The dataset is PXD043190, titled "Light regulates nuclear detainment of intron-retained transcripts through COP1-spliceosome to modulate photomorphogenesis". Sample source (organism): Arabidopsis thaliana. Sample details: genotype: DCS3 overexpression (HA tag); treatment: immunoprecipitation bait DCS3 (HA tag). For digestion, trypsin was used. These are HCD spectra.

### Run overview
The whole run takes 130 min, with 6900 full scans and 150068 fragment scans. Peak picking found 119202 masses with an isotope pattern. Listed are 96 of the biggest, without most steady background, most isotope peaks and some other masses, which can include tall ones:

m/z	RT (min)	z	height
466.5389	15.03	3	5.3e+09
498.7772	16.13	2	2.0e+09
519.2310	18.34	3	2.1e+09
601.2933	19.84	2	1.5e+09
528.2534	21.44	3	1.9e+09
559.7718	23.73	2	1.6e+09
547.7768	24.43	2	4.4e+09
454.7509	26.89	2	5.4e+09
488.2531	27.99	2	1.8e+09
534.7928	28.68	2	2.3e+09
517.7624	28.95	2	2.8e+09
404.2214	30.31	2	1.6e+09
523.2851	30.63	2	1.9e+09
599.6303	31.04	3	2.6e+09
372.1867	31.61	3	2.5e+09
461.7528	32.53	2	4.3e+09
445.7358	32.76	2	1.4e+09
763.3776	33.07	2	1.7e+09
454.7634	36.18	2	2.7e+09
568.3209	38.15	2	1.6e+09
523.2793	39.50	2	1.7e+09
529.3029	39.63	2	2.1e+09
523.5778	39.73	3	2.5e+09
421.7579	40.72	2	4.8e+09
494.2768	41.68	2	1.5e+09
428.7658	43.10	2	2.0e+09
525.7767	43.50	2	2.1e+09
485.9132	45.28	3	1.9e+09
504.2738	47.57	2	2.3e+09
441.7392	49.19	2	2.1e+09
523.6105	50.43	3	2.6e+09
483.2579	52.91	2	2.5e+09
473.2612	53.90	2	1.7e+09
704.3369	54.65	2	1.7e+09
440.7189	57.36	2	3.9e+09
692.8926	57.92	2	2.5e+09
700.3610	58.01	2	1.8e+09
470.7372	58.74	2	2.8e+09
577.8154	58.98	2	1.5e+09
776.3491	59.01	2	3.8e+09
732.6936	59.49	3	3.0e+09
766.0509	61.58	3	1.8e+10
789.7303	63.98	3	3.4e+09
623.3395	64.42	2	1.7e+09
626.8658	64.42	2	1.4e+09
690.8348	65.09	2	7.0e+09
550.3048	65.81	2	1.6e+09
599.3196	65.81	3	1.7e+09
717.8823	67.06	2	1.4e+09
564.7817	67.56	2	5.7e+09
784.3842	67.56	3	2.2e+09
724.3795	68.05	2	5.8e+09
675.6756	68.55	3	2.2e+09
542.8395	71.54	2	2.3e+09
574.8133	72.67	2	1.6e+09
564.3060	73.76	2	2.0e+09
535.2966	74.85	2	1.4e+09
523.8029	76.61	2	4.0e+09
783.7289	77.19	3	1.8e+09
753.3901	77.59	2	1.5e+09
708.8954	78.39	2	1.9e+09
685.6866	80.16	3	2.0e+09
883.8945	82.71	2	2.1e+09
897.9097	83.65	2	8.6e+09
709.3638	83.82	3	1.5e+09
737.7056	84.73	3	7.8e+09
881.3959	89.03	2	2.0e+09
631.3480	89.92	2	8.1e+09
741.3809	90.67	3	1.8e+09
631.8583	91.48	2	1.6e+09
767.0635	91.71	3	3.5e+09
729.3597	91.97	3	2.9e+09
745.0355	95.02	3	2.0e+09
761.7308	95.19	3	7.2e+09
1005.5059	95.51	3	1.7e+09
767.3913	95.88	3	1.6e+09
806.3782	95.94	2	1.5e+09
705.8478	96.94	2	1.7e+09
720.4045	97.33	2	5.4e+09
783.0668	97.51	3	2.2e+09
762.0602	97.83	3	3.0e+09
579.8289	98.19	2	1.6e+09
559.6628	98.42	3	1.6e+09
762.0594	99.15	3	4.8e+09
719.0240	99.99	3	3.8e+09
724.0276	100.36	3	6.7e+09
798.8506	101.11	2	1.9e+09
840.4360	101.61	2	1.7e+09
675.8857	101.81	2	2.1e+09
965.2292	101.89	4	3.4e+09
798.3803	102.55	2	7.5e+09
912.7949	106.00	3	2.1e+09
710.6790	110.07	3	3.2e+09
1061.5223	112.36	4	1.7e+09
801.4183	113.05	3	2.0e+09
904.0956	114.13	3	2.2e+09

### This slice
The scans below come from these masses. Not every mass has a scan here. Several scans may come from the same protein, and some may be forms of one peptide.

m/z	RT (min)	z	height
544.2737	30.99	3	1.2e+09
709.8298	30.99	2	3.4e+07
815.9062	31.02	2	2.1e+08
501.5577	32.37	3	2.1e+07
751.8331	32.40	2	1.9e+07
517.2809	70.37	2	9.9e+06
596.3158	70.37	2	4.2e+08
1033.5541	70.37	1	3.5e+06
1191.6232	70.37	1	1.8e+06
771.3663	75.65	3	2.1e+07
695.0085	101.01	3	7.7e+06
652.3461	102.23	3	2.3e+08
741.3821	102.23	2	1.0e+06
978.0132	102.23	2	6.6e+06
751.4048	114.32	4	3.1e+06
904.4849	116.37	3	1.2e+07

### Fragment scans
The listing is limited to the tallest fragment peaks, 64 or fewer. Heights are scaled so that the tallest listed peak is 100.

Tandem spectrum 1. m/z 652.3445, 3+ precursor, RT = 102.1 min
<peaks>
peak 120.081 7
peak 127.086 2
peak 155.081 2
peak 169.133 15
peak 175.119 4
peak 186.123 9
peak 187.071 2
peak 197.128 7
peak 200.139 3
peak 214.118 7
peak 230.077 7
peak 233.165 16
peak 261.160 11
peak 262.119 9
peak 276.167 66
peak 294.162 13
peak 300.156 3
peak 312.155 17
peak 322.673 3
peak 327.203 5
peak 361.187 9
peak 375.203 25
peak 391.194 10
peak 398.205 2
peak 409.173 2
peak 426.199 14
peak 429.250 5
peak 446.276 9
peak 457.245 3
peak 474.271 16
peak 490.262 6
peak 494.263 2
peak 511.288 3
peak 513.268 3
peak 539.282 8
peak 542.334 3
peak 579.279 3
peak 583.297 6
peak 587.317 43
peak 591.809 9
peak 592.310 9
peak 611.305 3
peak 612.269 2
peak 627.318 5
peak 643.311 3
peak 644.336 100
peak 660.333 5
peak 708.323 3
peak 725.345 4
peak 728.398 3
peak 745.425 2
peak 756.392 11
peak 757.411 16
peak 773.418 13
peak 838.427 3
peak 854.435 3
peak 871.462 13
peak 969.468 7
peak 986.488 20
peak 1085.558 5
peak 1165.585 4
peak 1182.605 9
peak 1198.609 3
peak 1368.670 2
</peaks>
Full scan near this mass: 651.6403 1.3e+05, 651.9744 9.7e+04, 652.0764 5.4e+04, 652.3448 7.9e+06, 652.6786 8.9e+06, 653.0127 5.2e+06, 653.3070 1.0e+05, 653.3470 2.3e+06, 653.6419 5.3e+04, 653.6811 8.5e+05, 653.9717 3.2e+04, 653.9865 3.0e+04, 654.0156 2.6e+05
Best match: IFNVLGEPVDNLGPVDTR (99%)
From: ATP synthase subunit beta, chloroplastic (atpB, P19366)
Peaks accounted for:
644.34  y6
276.17  y2
587.32  y5
375.20  b3
986.49  y9
312.16  int PVD
233.17  a2
474.27  b4
169.13  int PV-CO
426.20  int PVDN
871.46  y8
773.42  b7
294.16  y5(2+)
756.39  b7-NH3
261.16  b2
391.19  y3
186.12  int NV-CO
446.28  a4
1182.61  y11
361.19  int FNV
592.31  y11(2+) M+1
262.12  int FN
591.81  y11(2+)
539.28  int PVDNL
214.12  int NV
969.47  y9-NH3
230.08  int DN
120.08  immonium F
197.13  int PV
490.26  y4
583.30  y11-NH3(2+)
327.20  int NVL
1085.56  y10
175.12  y1
1165.59  y11-NH3
300.16  int LGE
854.44  y8-NH3
1198.61  b11
457.25  b4-NH3
322.67  y6(2+)
745.43  a7
155.08  int GP
127.09  int GP-CO
187.07  int GE
1368.67  y13

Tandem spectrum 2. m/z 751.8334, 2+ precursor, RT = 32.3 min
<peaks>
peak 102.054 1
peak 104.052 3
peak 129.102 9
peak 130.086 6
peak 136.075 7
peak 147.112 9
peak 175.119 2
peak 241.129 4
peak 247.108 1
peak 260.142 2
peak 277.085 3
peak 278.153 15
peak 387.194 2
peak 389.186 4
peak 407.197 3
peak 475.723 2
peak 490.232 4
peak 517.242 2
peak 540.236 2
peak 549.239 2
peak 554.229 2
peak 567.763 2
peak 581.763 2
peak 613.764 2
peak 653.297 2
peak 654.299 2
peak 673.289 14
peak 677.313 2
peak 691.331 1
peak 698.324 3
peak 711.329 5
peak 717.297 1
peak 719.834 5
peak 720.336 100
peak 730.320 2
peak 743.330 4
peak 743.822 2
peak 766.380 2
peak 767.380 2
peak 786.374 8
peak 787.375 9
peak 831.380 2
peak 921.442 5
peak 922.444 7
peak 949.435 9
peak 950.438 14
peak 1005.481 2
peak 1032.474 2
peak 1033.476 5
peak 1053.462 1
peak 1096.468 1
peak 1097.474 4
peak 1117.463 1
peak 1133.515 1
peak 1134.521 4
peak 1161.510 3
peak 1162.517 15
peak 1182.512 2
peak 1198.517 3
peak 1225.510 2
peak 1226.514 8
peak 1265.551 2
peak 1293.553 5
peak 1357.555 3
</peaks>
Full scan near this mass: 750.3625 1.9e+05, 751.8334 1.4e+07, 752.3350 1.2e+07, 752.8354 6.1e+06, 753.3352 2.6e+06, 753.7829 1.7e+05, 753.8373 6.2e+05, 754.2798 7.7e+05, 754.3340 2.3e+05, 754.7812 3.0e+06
Best match: TREGNDLYM[Oxidation]EMK (99%)
From: ATP synthase subunit beta, chloroplastic (atpB, P19366)
Peaks accounted for:
278.15  y2
673.29  b6
949.44  b8
147.11  y1
129.10  y1-H2O
786.37  b7
136.08  immonium Y
130.09  y1-NH3
921.44  a8
719.83  prec-CH4SO(2+)
389.19  y3-H2O
490.23  y4-CH4SO
241.13  b2-NH3
1161.51  b10-CH4SO
104.05  immonium M
407.20  y3
554.23  y4
1032.47  b9-CH4SO
1225.51  b10
387.19  b3
766.38  y6-CH4SO
260.14  y2-H2O
653.30  y5-CH4SO
1096.47  b9
717.30  y5
102.05  immonium E

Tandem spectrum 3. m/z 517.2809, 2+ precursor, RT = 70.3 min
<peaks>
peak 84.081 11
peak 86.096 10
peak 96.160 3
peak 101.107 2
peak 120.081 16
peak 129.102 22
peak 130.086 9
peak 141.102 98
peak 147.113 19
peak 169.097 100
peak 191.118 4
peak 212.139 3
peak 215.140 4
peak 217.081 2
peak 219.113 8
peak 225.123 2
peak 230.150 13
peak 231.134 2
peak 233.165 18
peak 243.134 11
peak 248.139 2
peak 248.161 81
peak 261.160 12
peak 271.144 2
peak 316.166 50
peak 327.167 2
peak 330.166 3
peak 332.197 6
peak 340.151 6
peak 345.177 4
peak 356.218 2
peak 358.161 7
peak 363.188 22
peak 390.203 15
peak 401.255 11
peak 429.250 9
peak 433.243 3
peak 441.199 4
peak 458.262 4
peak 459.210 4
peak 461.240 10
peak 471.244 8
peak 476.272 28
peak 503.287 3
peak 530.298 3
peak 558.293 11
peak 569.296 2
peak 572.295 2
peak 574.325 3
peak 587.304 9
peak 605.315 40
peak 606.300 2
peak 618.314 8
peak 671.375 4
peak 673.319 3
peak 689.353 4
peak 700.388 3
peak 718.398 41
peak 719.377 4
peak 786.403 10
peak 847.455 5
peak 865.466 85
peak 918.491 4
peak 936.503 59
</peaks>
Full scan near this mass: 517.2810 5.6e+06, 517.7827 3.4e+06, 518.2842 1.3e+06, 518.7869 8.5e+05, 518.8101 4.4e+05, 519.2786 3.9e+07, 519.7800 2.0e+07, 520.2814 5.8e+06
Best match: PAFIELDTK (99%)
From: ATP synthase subunit beta, chloroplastic (atpB, P19366)
Peaks accounted for:
169.10  b2
141.10  a2
865.47  y7
248.16  y2
936.50  y8
316.17  b3
718.40  y6
605.32  y5
476.27  y4
363.19  y3
129.10  y1-H2O
147.11  y1
233.17  int FI-CO
120.08  immonium F
390.20  int FIE
230.15  y2-H2O
261.16  int FI
84.08  immonium K-NH3
401.26  a4
558.29  b5
243.13  int IE
461.24  int AFIE
86.10  immonium L/I
786.40  b7
587.30  y5-H2O
429.25  b4
130.09  y1-NH3
219.11  int AF
471.24  int IELD
358.16  int ELD
340.15  int ELD-H2O
332.20  int AFI
847.46  y7-H2O
458.26  y4-H2O
191.12  int AF-CO
345.18  y3-H2O
918.49  y8-H2O
459.21  int ELDT
215.14  int IE-CO
671.38  b6
530.30  a5
503.29  int FIEL
330.17  int LDT
700.39  y6-H2O
225.12  int IE-H2O
101.11  immonium K
231.13  y2-NH3
217.08  int DT
356.22  int IEL

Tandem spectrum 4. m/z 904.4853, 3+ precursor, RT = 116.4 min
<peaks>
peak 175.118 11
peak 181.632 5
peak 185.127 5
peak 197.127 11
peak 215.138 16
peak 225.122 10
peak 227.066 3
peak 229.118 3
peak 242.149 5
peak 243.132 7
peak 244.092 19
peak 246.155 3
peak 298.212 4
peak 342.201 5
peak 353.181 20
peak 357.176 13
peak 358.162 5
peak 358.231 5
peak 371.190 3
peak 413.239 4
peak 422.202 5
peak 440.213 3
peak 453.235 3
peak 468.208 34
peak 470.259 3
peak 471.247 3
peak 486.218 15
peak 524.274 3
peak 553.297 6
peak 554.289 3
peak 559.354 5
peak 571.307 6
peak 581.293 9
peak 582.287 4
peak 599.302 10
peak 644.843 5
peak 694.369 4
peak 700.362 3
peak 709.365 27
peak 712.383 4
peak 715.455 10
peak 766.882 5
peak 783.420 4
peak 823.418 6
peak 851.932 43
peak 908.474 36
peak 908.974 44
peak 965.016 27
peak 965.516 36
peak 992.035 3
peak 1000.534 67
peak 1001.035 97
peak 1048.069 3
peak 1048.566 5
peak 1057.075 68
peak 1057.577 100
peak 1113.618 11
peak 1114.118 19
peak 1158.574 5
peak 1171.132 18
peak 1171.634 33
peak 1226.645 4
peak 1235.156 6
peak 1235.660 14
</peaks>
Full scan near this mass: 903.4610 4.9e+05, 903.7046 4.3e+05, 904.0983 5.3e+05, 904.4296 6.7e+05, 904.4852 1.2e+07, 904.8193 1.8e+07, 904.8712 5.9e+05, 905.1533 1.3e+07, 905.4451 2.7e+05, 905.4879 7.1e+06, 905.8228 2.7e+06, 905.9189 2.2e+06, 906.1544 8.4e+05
Best match: ELQDIIAILGLDELSEEDRLTVAR (99%)
From: ATP synthase subunit beta, chloroplastic (atpB, P19366)
Peaks accounted for:
1057.58  y19(2+) M+1
1001.04  y18(2+) M+1
1057.08  y19(2+)
1000.53  y18(2+)
908.97  y16(2+) M+1
851.93  y15(2+)
965.52  y17(2+) M+1
908.47  y16(2+)
468.21  b4-H2O
1171.63  y21(2+) M+1
709.37  y12(2+)
965.02  y17(2+)
353.18  b3-H2O
244.09  int QD
1114.12  y20(2+) M+1
1171.13  y21(2+)
215.14  a2
486.22  b4
1235.66  y22(2+) M+1
357.18  int LQD
1113.62  y20(2+)
175.12  y1
715.46  y6
225.12  b2-H2O
599.30  b5
581.29  b5-H2O
243.13  b2
571.31  a5
1235.16  y22(2+)
823.42  y14(2+)
358.23  y6(2+)
1158.57  y10-NH3
644.84  y11(2+)
1048.57  y19-NH3(2+)
242.15  int LQ
766.88  y13(2+)
559.35  y5
358.16  int LDE
185.13  int IA
342.20  int DII
298.21  int IIA
712.38  b6
783.42  b7
694.37  b6-H2O
413.24  int DIIA
1226.65  y22-NH3(2+)
371.19  b3
700.36  y12-H2O(2+)
471.25  int LDEL
229.12  int DI
470.26  int LQDI
246.16  y2
1048.07  y19-H2O(2+)

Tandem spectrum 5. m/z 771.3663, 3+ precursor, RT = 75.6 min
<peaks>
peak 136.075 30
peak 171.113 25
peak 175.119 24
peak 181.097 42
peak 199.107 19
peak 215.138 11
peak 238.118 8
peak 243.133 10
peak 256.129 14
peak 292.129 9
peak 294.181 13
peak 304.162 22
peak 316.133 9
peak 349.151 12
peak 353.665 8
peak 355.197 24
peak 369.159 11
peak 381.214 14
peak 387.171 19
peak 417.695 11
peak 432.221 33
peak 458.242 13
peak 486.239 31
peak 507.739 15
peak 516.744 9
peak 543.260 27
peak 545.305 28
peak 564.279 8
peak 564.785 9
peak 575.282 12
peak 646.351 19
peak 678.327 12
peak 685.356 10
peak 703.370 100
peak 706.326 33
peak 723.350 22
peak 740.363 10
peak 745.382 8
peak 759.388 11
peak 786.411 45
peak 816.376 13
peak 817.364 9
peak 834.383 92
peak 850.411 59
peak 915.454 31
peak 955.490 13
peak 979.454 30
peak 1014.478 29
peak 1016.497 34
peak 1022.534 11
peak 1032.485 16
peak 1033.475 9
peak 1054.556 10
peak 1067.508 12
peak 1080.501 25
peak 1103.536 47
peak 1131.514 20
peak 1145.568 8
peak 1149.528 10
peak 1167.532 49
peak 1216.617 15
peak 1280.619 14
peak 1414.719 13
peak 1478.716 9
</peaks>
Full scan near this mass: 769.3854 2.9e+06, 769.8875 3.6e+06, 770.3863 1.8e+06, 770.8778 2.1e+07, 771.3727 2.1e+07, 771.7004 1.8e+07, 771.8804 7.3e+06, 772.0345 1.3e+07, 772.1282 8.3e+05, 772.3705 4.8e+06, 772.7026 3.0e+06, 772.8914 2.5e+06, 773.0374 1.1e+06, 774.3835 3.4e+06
Best match: MPSAVGYQPTLSTEM[Oxidation]GTLQER (98%)
From: ATP synthase subunit beta, chloroplastic (atpB, P19366)
Peaks accounted for:
703.37  y6
834.38  b8
850.41  y7
1167.53  y10
1103.54  y10-CH4SO
786.41  y7-CH4SO
181.10  int PT-H2O
1016.50  y9-CH4SO
432.22  y3
706.33  b7
915.45  y8-CH4SO
486.24  b5
136.08  immonium Y
979.45  y8
1014.48  b10-H2O
545.31  y4
543.26  b6
1080.50  y9
171.11  int AV
355.20  int PSAV
175.12  y1
304.16  y2
387.17  b4
646.35  y5
199.11  int PT
1032.49  b10
1216.62  y11-CH4SO
1280.62  y11
256.13  int PSA
1414.72  y13-CH4SO
458.24  a5
816.38  b8-H2O
575.28  int PSAVGY
678.33  a7
349.15  int GYQ
369.16  b4-H2O
215.14  int TL
1149.53  y10-H2O
1478.72  y13
292.13  int YQ
316.13  b3
1145.57  b11
238.12  int PSA-H2O

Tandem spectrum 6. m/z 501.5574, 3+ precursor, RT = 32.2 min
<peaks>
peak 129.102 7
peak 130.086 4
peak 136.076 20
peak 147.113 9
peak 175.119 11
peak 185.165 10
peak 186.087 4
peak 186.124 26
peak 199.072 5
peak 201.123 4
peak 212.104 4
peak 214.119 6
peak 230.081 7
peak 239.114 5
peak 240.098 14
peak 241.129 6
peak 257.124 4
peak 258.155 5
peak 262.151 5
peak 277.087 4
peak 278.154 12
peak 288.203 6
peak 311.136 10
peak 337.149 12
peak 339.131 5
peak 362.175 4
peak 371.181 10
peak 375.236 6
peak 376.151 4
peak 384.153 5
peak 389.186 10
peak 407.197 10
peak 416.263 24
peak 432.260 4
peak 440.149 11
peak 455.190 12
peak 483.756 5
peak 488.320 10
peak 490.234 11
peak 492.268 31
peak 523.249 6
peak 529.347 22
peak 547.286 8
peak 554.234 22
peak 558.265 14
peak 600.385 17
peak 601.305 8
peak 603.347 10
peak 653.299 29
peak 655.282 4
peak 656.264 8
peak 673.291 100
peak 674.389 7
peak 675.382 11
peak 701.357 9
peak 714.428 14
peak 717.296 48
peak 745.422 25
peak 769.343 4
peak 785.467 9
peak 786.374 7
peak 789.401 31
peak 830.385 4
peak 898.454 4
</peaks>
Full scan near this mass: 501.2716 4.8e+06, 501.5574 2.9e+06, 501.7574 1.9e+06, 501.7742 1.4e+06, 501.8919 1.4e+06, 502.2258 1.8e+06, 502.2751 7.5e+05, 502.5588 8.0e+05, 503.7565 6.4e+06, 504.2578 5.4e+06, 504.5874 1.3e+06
Same neutral mass as scan 2, in a different charge state and at about the same time. The peaks in common include scan 2's b6, b7, y1, y2, y3, y4 and y5.
Best match: TREGNDLYM[Oxidation]EMK (99%)
From: ATP synthase subunit beta, chloroplastic (atpB, P19366)
Peaks accounted for:
673.29  b6
717.30  y5
653.30  y5-CH4SO
554.23  y4
136.08  immonium Y
558.27  b5
337.15  b6(2+)
278.15  y2
440.15  int YM[Oxidation]E
490.23  y4-CH4SO
407.20  y3
389.19  y3-H2O
147.11  y1
656.26  b6-NH3
786.37  b7
129.10  y1-H2O
241.13  b2-NH3
258.16  b2
130.09  y1-NH3
769.34  b7-NH3
655.28  b6-H2O
830.39  y6

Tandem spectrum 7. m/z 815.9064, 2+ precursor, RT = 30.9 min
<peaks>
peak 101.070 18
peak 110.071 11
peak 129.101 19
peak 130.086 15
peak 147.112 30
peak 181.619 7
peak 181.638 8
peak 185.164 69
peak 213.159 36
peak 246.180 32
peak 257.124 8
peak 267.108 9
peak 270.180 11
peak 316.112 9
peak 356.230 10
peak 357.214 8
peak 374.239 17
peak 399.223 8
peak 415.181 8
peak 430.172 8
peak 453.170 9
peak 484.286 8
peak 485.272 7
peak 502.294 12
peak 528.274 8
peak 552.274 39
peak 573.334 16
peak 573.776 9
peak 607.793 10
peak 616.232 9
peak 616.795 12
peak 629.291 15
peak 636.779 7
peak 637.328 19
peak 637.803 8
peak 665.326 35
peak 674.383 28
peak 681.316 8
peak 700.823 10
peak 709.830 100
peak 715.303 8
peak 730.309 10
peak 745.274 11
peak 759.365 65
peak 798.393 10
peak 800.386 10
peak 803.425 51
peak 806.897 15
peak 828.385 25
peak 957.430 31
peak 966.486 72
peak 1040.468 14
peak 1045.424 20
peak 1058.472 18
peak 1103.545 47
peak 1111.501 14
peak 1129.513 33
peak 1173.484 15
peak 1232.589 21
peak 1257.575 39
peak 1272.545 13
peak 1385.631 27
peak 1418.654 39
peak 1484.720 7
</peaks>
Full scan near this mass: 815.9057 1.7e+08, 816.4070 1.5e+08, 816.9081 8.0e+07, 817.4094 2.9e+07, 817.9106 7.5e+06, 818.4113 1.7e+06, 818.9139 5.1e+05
Best match: IVGEEHYETAQQVK (99%)
From: ATP synthase subunit beta, chloroplastic (atpB, P19366)
Peaks accounted for:
709.83  y12(2+)
966.49  y8
185.16  a2
759.37  y13(2+)
803.43  y7
1103.55  y9
1418.65  y12
1257.58  b11
552.27  y9(2+)
213.16  b2
665.33  b6
1129.51  b10
246.18  y2
957.43  b8
147.11  y1
674.38  y6
1385.63  b12
828.39  b7
1232.59  y10
637.33  a6
129.10  y1-H2O
1058.47  b9
101.07  immonium Q
374.24  y3
573.33  y5
806.90  prec-H2O(2+)
130.09  y1-NH3
629.29  b11(2+)
1040.47  b9-H2O
1111.50  b10-H2O
616.80  y10(2+)
502.29  y4
110.07  immonium H
270.18  b3
356.23  y3-H2O
607.79  y10-H2O(2+)
700.82  y12-H2O(2+)
316.11  int GEE
267.11  int EH
453.17  int GEEH
399.22  b4
484.29  y4-H2O
430.17  int EHY
681.32  y11(2+)
357.21  y3-NH3
415.18  int VGEE
257.12  int QQ
485.27  y4-NH3

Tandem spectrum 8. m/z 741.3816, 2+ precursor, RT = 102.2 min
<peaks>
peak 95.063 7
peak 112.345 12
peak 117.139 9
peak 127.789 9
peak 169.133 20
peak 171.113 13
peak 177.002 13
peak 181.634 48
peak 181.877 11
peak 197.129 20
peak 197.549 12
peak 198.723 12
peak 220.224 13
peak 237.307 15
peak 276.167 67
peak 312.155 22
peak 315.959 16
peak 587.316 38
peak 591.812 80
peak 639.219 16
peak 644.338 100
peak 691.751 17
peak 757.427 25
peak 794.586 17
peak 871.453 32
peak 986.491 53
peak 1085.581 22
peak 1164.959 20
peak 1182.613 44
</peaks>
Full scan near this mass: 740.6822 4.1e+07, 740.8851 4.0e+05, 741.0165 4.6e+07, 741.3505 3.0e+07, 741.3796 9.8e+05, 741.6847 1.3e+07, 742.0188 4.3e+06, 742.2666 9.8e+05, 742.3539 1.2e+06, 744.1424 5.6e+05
Against scan 1, the neutral mass is about 473.26 Da lighter. The two peak together, so the shorter may have broken off the longer in the ion source. The peaks in common include scan 1's y2, y5, y6, y9, y11 and y11(2+).
Best match: LGEPVDNLGPVDTR (99%)
From: ATP synthase subunit beta, chloroplastic (atpB, P19366)
Peaks accounted for:
644.34  y6
591.81  y11(2+)
276.17  y2
986.49  y9
1182.61  y11
587.32  y5
757.43  y7
312.16  int PVD
169.13  int PV-CO
197.13  int PV
171.11  b2

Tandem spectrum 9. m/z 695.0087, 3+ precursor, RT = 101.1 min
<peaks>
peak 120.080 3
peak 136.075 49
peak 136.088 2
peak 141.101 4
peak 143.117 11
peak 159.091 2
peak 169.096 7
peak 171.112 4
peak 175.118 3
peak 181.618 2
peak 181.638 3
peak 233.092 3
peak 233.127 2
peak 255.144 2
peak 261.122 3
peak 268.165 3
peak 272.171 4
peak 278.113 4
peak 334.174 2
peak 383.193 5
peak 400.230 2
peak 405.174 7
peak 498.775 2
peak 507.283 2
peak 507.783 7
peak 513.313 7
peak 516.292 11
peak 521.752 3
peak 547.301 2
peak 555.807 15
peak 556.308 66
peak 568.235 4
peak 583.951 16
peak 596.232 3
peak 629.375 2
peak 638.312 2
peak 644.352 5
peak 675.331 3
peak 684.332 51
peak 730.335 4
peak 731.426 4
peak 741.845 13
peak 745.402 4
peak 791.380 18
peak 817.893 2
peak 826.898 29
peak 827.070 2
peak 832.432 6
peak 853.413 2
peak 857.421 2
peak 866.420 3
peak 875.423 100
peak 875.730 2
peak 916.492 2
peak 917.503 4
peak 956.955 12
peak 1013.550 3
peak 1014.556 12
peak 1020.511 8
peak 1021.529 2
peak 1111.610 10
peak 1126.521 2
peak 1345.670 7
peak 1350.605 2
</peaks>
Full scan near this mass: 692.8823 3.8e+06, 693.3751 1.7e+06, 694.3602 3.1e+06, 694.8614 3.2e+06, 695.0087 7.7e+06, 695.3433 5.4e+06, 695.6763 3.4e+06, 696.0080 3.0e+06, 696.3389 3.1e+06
Best match: GIYPAVDPLDSTSTMLQPR plus a sodium ion in place of a proton (+21.982 Da), site not determined (90%)
From: ATP synthase subunit beta, chloroplastic (atpB, P19366)
Peaks accounted for:
875.42  y16(2+)
684.33  y12(2+)
136.08  immonium Y
826.90  y15(2+)
791.38  y14(2+)
583.95  y16(3+)
741.85  y13(2+)
956.96  y17(2+)
143.12  a2
1020.51  y9
169.10  int PA
513.31  y4
832.43  y7
383.19  int PAVD
644.35  y5
272.17  y2
745.40  y6
171.11  b2
141.10  int PA-CO
866.42  y16-H2O(2+)
675.33  y12-H2O(2+)
175.12  y1
261.12  int YP
268.17  int PAV
233.13  int YP-CO
400.23  y3
334.17  b3
255.14  y2-NH3
817.89  y15-H2O(2+)

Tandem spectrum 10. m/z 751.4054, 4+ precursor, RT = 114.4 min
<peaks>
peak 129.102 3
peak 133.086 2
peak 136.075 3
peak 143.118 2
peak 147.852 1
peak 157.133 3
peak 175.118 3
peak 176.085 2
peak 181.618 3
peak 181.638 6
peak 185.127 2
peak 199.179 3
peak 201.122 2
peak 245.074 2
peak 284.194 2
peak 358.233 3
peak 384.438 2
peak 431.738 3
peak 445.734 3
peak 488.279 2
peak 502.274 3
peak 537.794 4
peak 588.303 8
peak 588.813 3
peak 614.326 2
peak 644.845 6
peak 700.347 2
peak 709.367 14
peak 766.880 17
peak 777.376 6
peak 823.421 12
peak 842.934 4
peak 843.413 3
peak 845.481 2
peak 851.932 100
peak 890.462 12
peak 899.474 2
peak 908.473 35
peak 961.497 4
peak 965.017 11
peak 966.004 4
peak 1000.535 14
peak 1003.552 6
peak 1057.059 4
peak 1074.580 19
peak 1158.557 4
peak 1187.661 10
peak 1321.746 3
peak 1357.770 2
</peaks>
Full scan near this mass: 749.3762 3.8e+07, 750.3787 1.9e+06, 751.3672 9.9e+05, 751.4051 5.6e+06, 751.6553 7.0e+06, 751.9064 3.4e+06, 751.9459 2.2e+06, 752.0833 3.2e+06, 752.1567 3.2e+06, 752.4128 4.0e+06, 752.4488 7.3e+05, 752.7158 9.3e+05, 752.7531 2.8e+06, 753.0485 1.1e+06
Relative to scan 4, this peptide measures about 291.16 Da heavier. Shared peaks include that scan's y11(2+), y12(2+), y13(2+), y14(2+), y15(2+), y16(2+), y17(2+) and y18(2+). Shifted by that mass: that scan's b4 to 777.38 (b6 here), b5 to 890.46 (b7 here), b6 to 1003.55 (b8 here), b7 to 1074.58 (b9 here).
Best match: YKELQDIIAILGLDELSEEDRLTVAR (98%)
From: ATP synthase subunit beta, chloroplastic (atpB, P19366)
Peaks accounted for:
851.93  y15(2+)
908.47  y16(2+)
1074.58  b9
766.88  y13(2+)
709.37  y12(2+)
1000.54  y18(2+)
823.42  y14(2+)
890.46  b7
965.02  y17(2+)
1187.66  b10
588.30  y10(2+)
1003.55  b8
644.85  y11(2+)
777.38  b6
842.93  y15-H2O(2+)
537.79  b9(2+)
502.27  b8(2+)
136.08  immonium Y
445.73  b7(2+)
175.12  y1
843.41  y15-NH3(2+)
358.23  y6(2+)
157.13  int IA-CO
1357.77  b12
899.47  y16-H2O(2+)
245.07  int DE
185.13  int IA
201.12  int LS
284.19  int ILG

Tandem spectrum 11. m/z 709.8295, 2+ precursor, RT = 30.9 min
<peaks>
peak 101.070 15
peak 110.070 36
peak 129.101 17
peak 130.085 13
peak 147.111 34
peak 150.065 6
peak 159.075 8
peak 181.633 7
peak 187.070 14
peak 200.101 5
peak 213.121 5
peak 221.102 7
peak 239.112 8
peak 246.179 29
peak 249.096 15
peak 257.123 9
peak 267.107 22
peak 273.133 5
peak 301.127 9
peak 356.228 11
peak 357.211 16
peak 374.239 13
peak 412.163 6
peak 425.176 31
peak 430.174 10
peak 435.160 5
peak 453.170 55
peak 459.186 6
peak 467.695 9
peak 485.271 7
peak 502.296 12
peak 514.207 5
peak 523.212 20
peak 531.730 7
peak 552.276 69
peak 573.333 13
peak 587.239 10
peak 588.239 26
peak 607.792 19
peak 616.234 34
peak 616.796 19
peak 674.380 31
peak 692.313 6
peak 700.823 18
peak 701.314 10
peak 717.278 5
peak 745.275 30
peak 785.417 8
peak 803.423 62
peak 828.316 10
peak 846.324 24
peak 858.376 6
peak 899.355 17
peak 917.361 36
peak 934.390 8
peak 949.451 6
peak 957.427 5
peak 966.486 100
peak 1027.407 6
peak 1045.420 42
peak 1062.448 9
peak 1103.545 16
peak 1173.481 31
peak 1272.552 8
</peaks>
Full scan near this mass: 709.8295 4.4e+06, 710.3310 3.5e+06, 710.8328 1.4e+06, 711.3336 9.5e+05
Compared with scan 7, this peptide measures about 212.15 Da lighter. The two peak together, so the shorter may have broken off the longer in the ion source. The peaks in common include scan 7's y4, y5, y6, y7, y8, y9, y9(2+) and y10(2+). Moved by the same mass: that scan's b4 to 187.07 (b2 here), b6 to 453.17 (b4 here), b7 to 616.23 (b5 here), b8 to 745.28 (b6 here), b9 to 846.32 (b7 here).
Best match: GEEHYETAQQVK (99%)
From: ATP synthase subunit beta, chloroplastic (atpB, P19366)
Peaks accounted for:
966.49  y8
552.28  y9(2+)
803.42  y7
453.17  b4
1045.42  b9
110.07  immonium H
917.36  b8
147.11  y1
616.23  b5
425.18  a4
1173.48  b10
674.38  y6
745.28  b6
246.18  y2
588.24  a5
846.32  b7
267.11  int EH
523.21  b9(2+)
607.79  y10-H2O(2+)
616.80  y10(2+)
700.82  prec-H2O(2+)
129.10  y1-H2O
899.36  b8-H2O
357.21  y3-NH3
1103.55  y9
101.07  immonium Q
249.10  int EH-H2O
187.07  b2
374.24  y3
573.33  y5
130.09  y1-NH3
502.30  y4
356.23  y3-H2O
587.24  b10(2+)
430.17  int EHY
701.31  prec-NH3(2+)
828.32  b7-H2O
257.12  int QQ
301.13  int HY
785.42  y7-H2O
1272.55  b11
159.08  a2
239.11  int EH-CO
485.27  y4-NH3
459.19  b8(2+)
412.16  int EHY-H2O
1027.41  b9-H2O
949.45  y8-NH3
273.13  int HY-CO
514.21  b9-H2O(2+)
200.10  int AQ
435.16  b4-H2O
717.28  a6

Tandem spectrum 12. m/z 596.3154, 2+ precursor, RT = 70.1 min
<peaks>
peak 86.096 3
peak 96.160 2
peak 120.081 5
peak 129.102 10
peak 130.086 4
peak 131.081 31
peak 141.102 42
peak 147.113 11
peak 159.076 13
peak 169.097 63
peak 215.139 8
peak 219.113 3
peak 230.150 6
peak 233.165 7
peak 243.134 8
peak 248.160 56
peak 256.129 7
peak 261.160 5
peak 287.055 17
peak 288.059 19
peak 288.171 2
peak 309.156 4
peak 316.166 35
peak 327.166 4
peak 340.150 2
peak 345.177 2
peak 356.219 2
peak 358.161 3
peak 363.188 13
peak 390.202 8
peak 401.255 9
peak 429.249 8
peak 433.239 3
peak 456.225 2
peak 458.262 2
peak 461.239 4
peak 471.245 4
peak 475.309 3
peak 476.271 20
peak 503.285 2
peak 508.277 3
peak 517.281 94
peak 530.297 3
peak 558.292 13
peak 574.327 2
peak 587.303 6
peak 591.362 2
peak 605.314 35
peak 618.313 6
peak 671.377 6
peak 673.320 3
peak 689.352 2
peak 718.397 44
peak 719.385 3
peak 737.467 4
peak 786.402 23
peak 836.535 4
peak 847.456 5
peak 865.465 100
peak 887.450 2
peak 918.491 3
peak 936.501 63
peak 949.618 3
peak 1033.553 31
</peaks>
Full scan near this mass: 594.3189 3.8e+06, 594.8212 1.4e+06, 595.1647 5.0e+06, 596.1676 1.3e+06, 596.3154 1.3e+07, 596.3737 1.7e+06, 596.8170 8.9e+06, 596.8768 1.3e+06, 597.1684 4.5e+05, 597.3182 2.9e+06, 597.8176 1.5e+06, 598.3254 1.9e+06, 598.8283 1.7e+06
Compared with scan 3, the neutral mass is about 158.07 Da heavier. The two peak together, so the shorter may have broken off the longer in the ion source. The peaks in common include scan 3's y1, y2, y3, y4, y5, y6, y7 and y8. Shifted by that mass: that scan's b2 to 327.17 (b4 here).
Best match: SAPAFIELDTK (99%)
From: ATP synthase subunit beta, chloroplastic (atpB, P19366)
Peaks accounted for:
865.47  y7
517.28  y9(2+)
936.50  y8
169.10  int AP
248.16  y2
718.40  y6
141.10  int AP-CO
605.31  y5
316.17  int PAF
131.08  a2
1033.55  y9
476.27  y4
159.08  b2
363.19  y3
558.29  int PAFIE
147.11  y1
129.10  y1-H2O
215.14  int IE-CO
243.13  int IE
429.25  int PAFI
390.20  int FIE
256.13  b3
233.17  int FI-CO
230.15  y2-H2O
671.38  int PAFIEL
120.08  immonium F
261.16  int FI
847.46  y7-H2O
327.17  b4
130.09  y1-NH3
309.16  b4-H2O
461.24  int AFIE
471.25  int IELD
358.16  int ELD
918.49  y8-H2O
508.28  y9-H2O(2+)
86.10  immonium L/I
219.11  int AF
433.24  y7(2+)
345.18  y3-H2O
458.26  y4-H2O
356.22  int IEL
503.29  int FIEL
340.15  int ELD-H2O
456.23  b5-H2O

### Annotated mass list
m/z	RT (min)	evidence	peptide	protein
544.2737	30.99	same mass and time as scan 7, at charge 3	IVGEEHYETAQQVK	atpB
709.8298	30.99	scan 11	GEEHYETAQQVK	atpB
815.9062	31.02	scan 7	IVGEEHYETAQQVK	atpB
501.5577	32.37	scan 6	TREGNDLYM[Oxidation]EMK	atpB
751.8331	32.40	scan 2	TREGNDLYM[Oxidation]EMK	atpB
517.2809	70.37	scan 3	PAFIELDTK	atpB
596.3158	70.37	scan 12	SAPAFIELDTK	atpB
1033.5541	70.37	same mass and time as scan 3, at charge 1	PAFIELDTK	atpB
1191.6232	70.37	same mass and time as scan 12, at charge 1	SAPAFIELDTK	atpB
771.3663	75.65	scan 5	MPSAVGYQPTLSTEM[Oxidation]GTLQER	atpB
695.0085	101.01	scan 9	GIYPAVDPLDSTSTMLQPR + a sodium ion in place of a proton (+21.982 Da) (site open)	atpB
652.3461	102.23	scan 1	IFNVLGEPVDNLGPVDTR	atpB
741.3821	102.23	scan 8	LGEPVDNLGPVDTR	atpB
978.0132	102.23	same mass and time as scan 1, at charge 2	IFNVLGEPVDNLGPVDTR	atpB
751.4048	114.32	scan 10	YKELQDIIAILGLDELSEEDRLTVAR	atpB
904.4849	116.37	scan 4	ELQDIIAILGLDELSEEDRLTVAR	atpB

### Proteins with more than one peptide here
- Scans 1, 2, 3, 4, 5, 6, 7, 8, 9, 10, 11 and 12: 11 peptides of ATP synthase subunit beta, chloroplastic (atpB, P19366). These scans cover residues 110-127, 135-145, 206-217, 292-312, 360-392 and 398-423 of its 498 residues.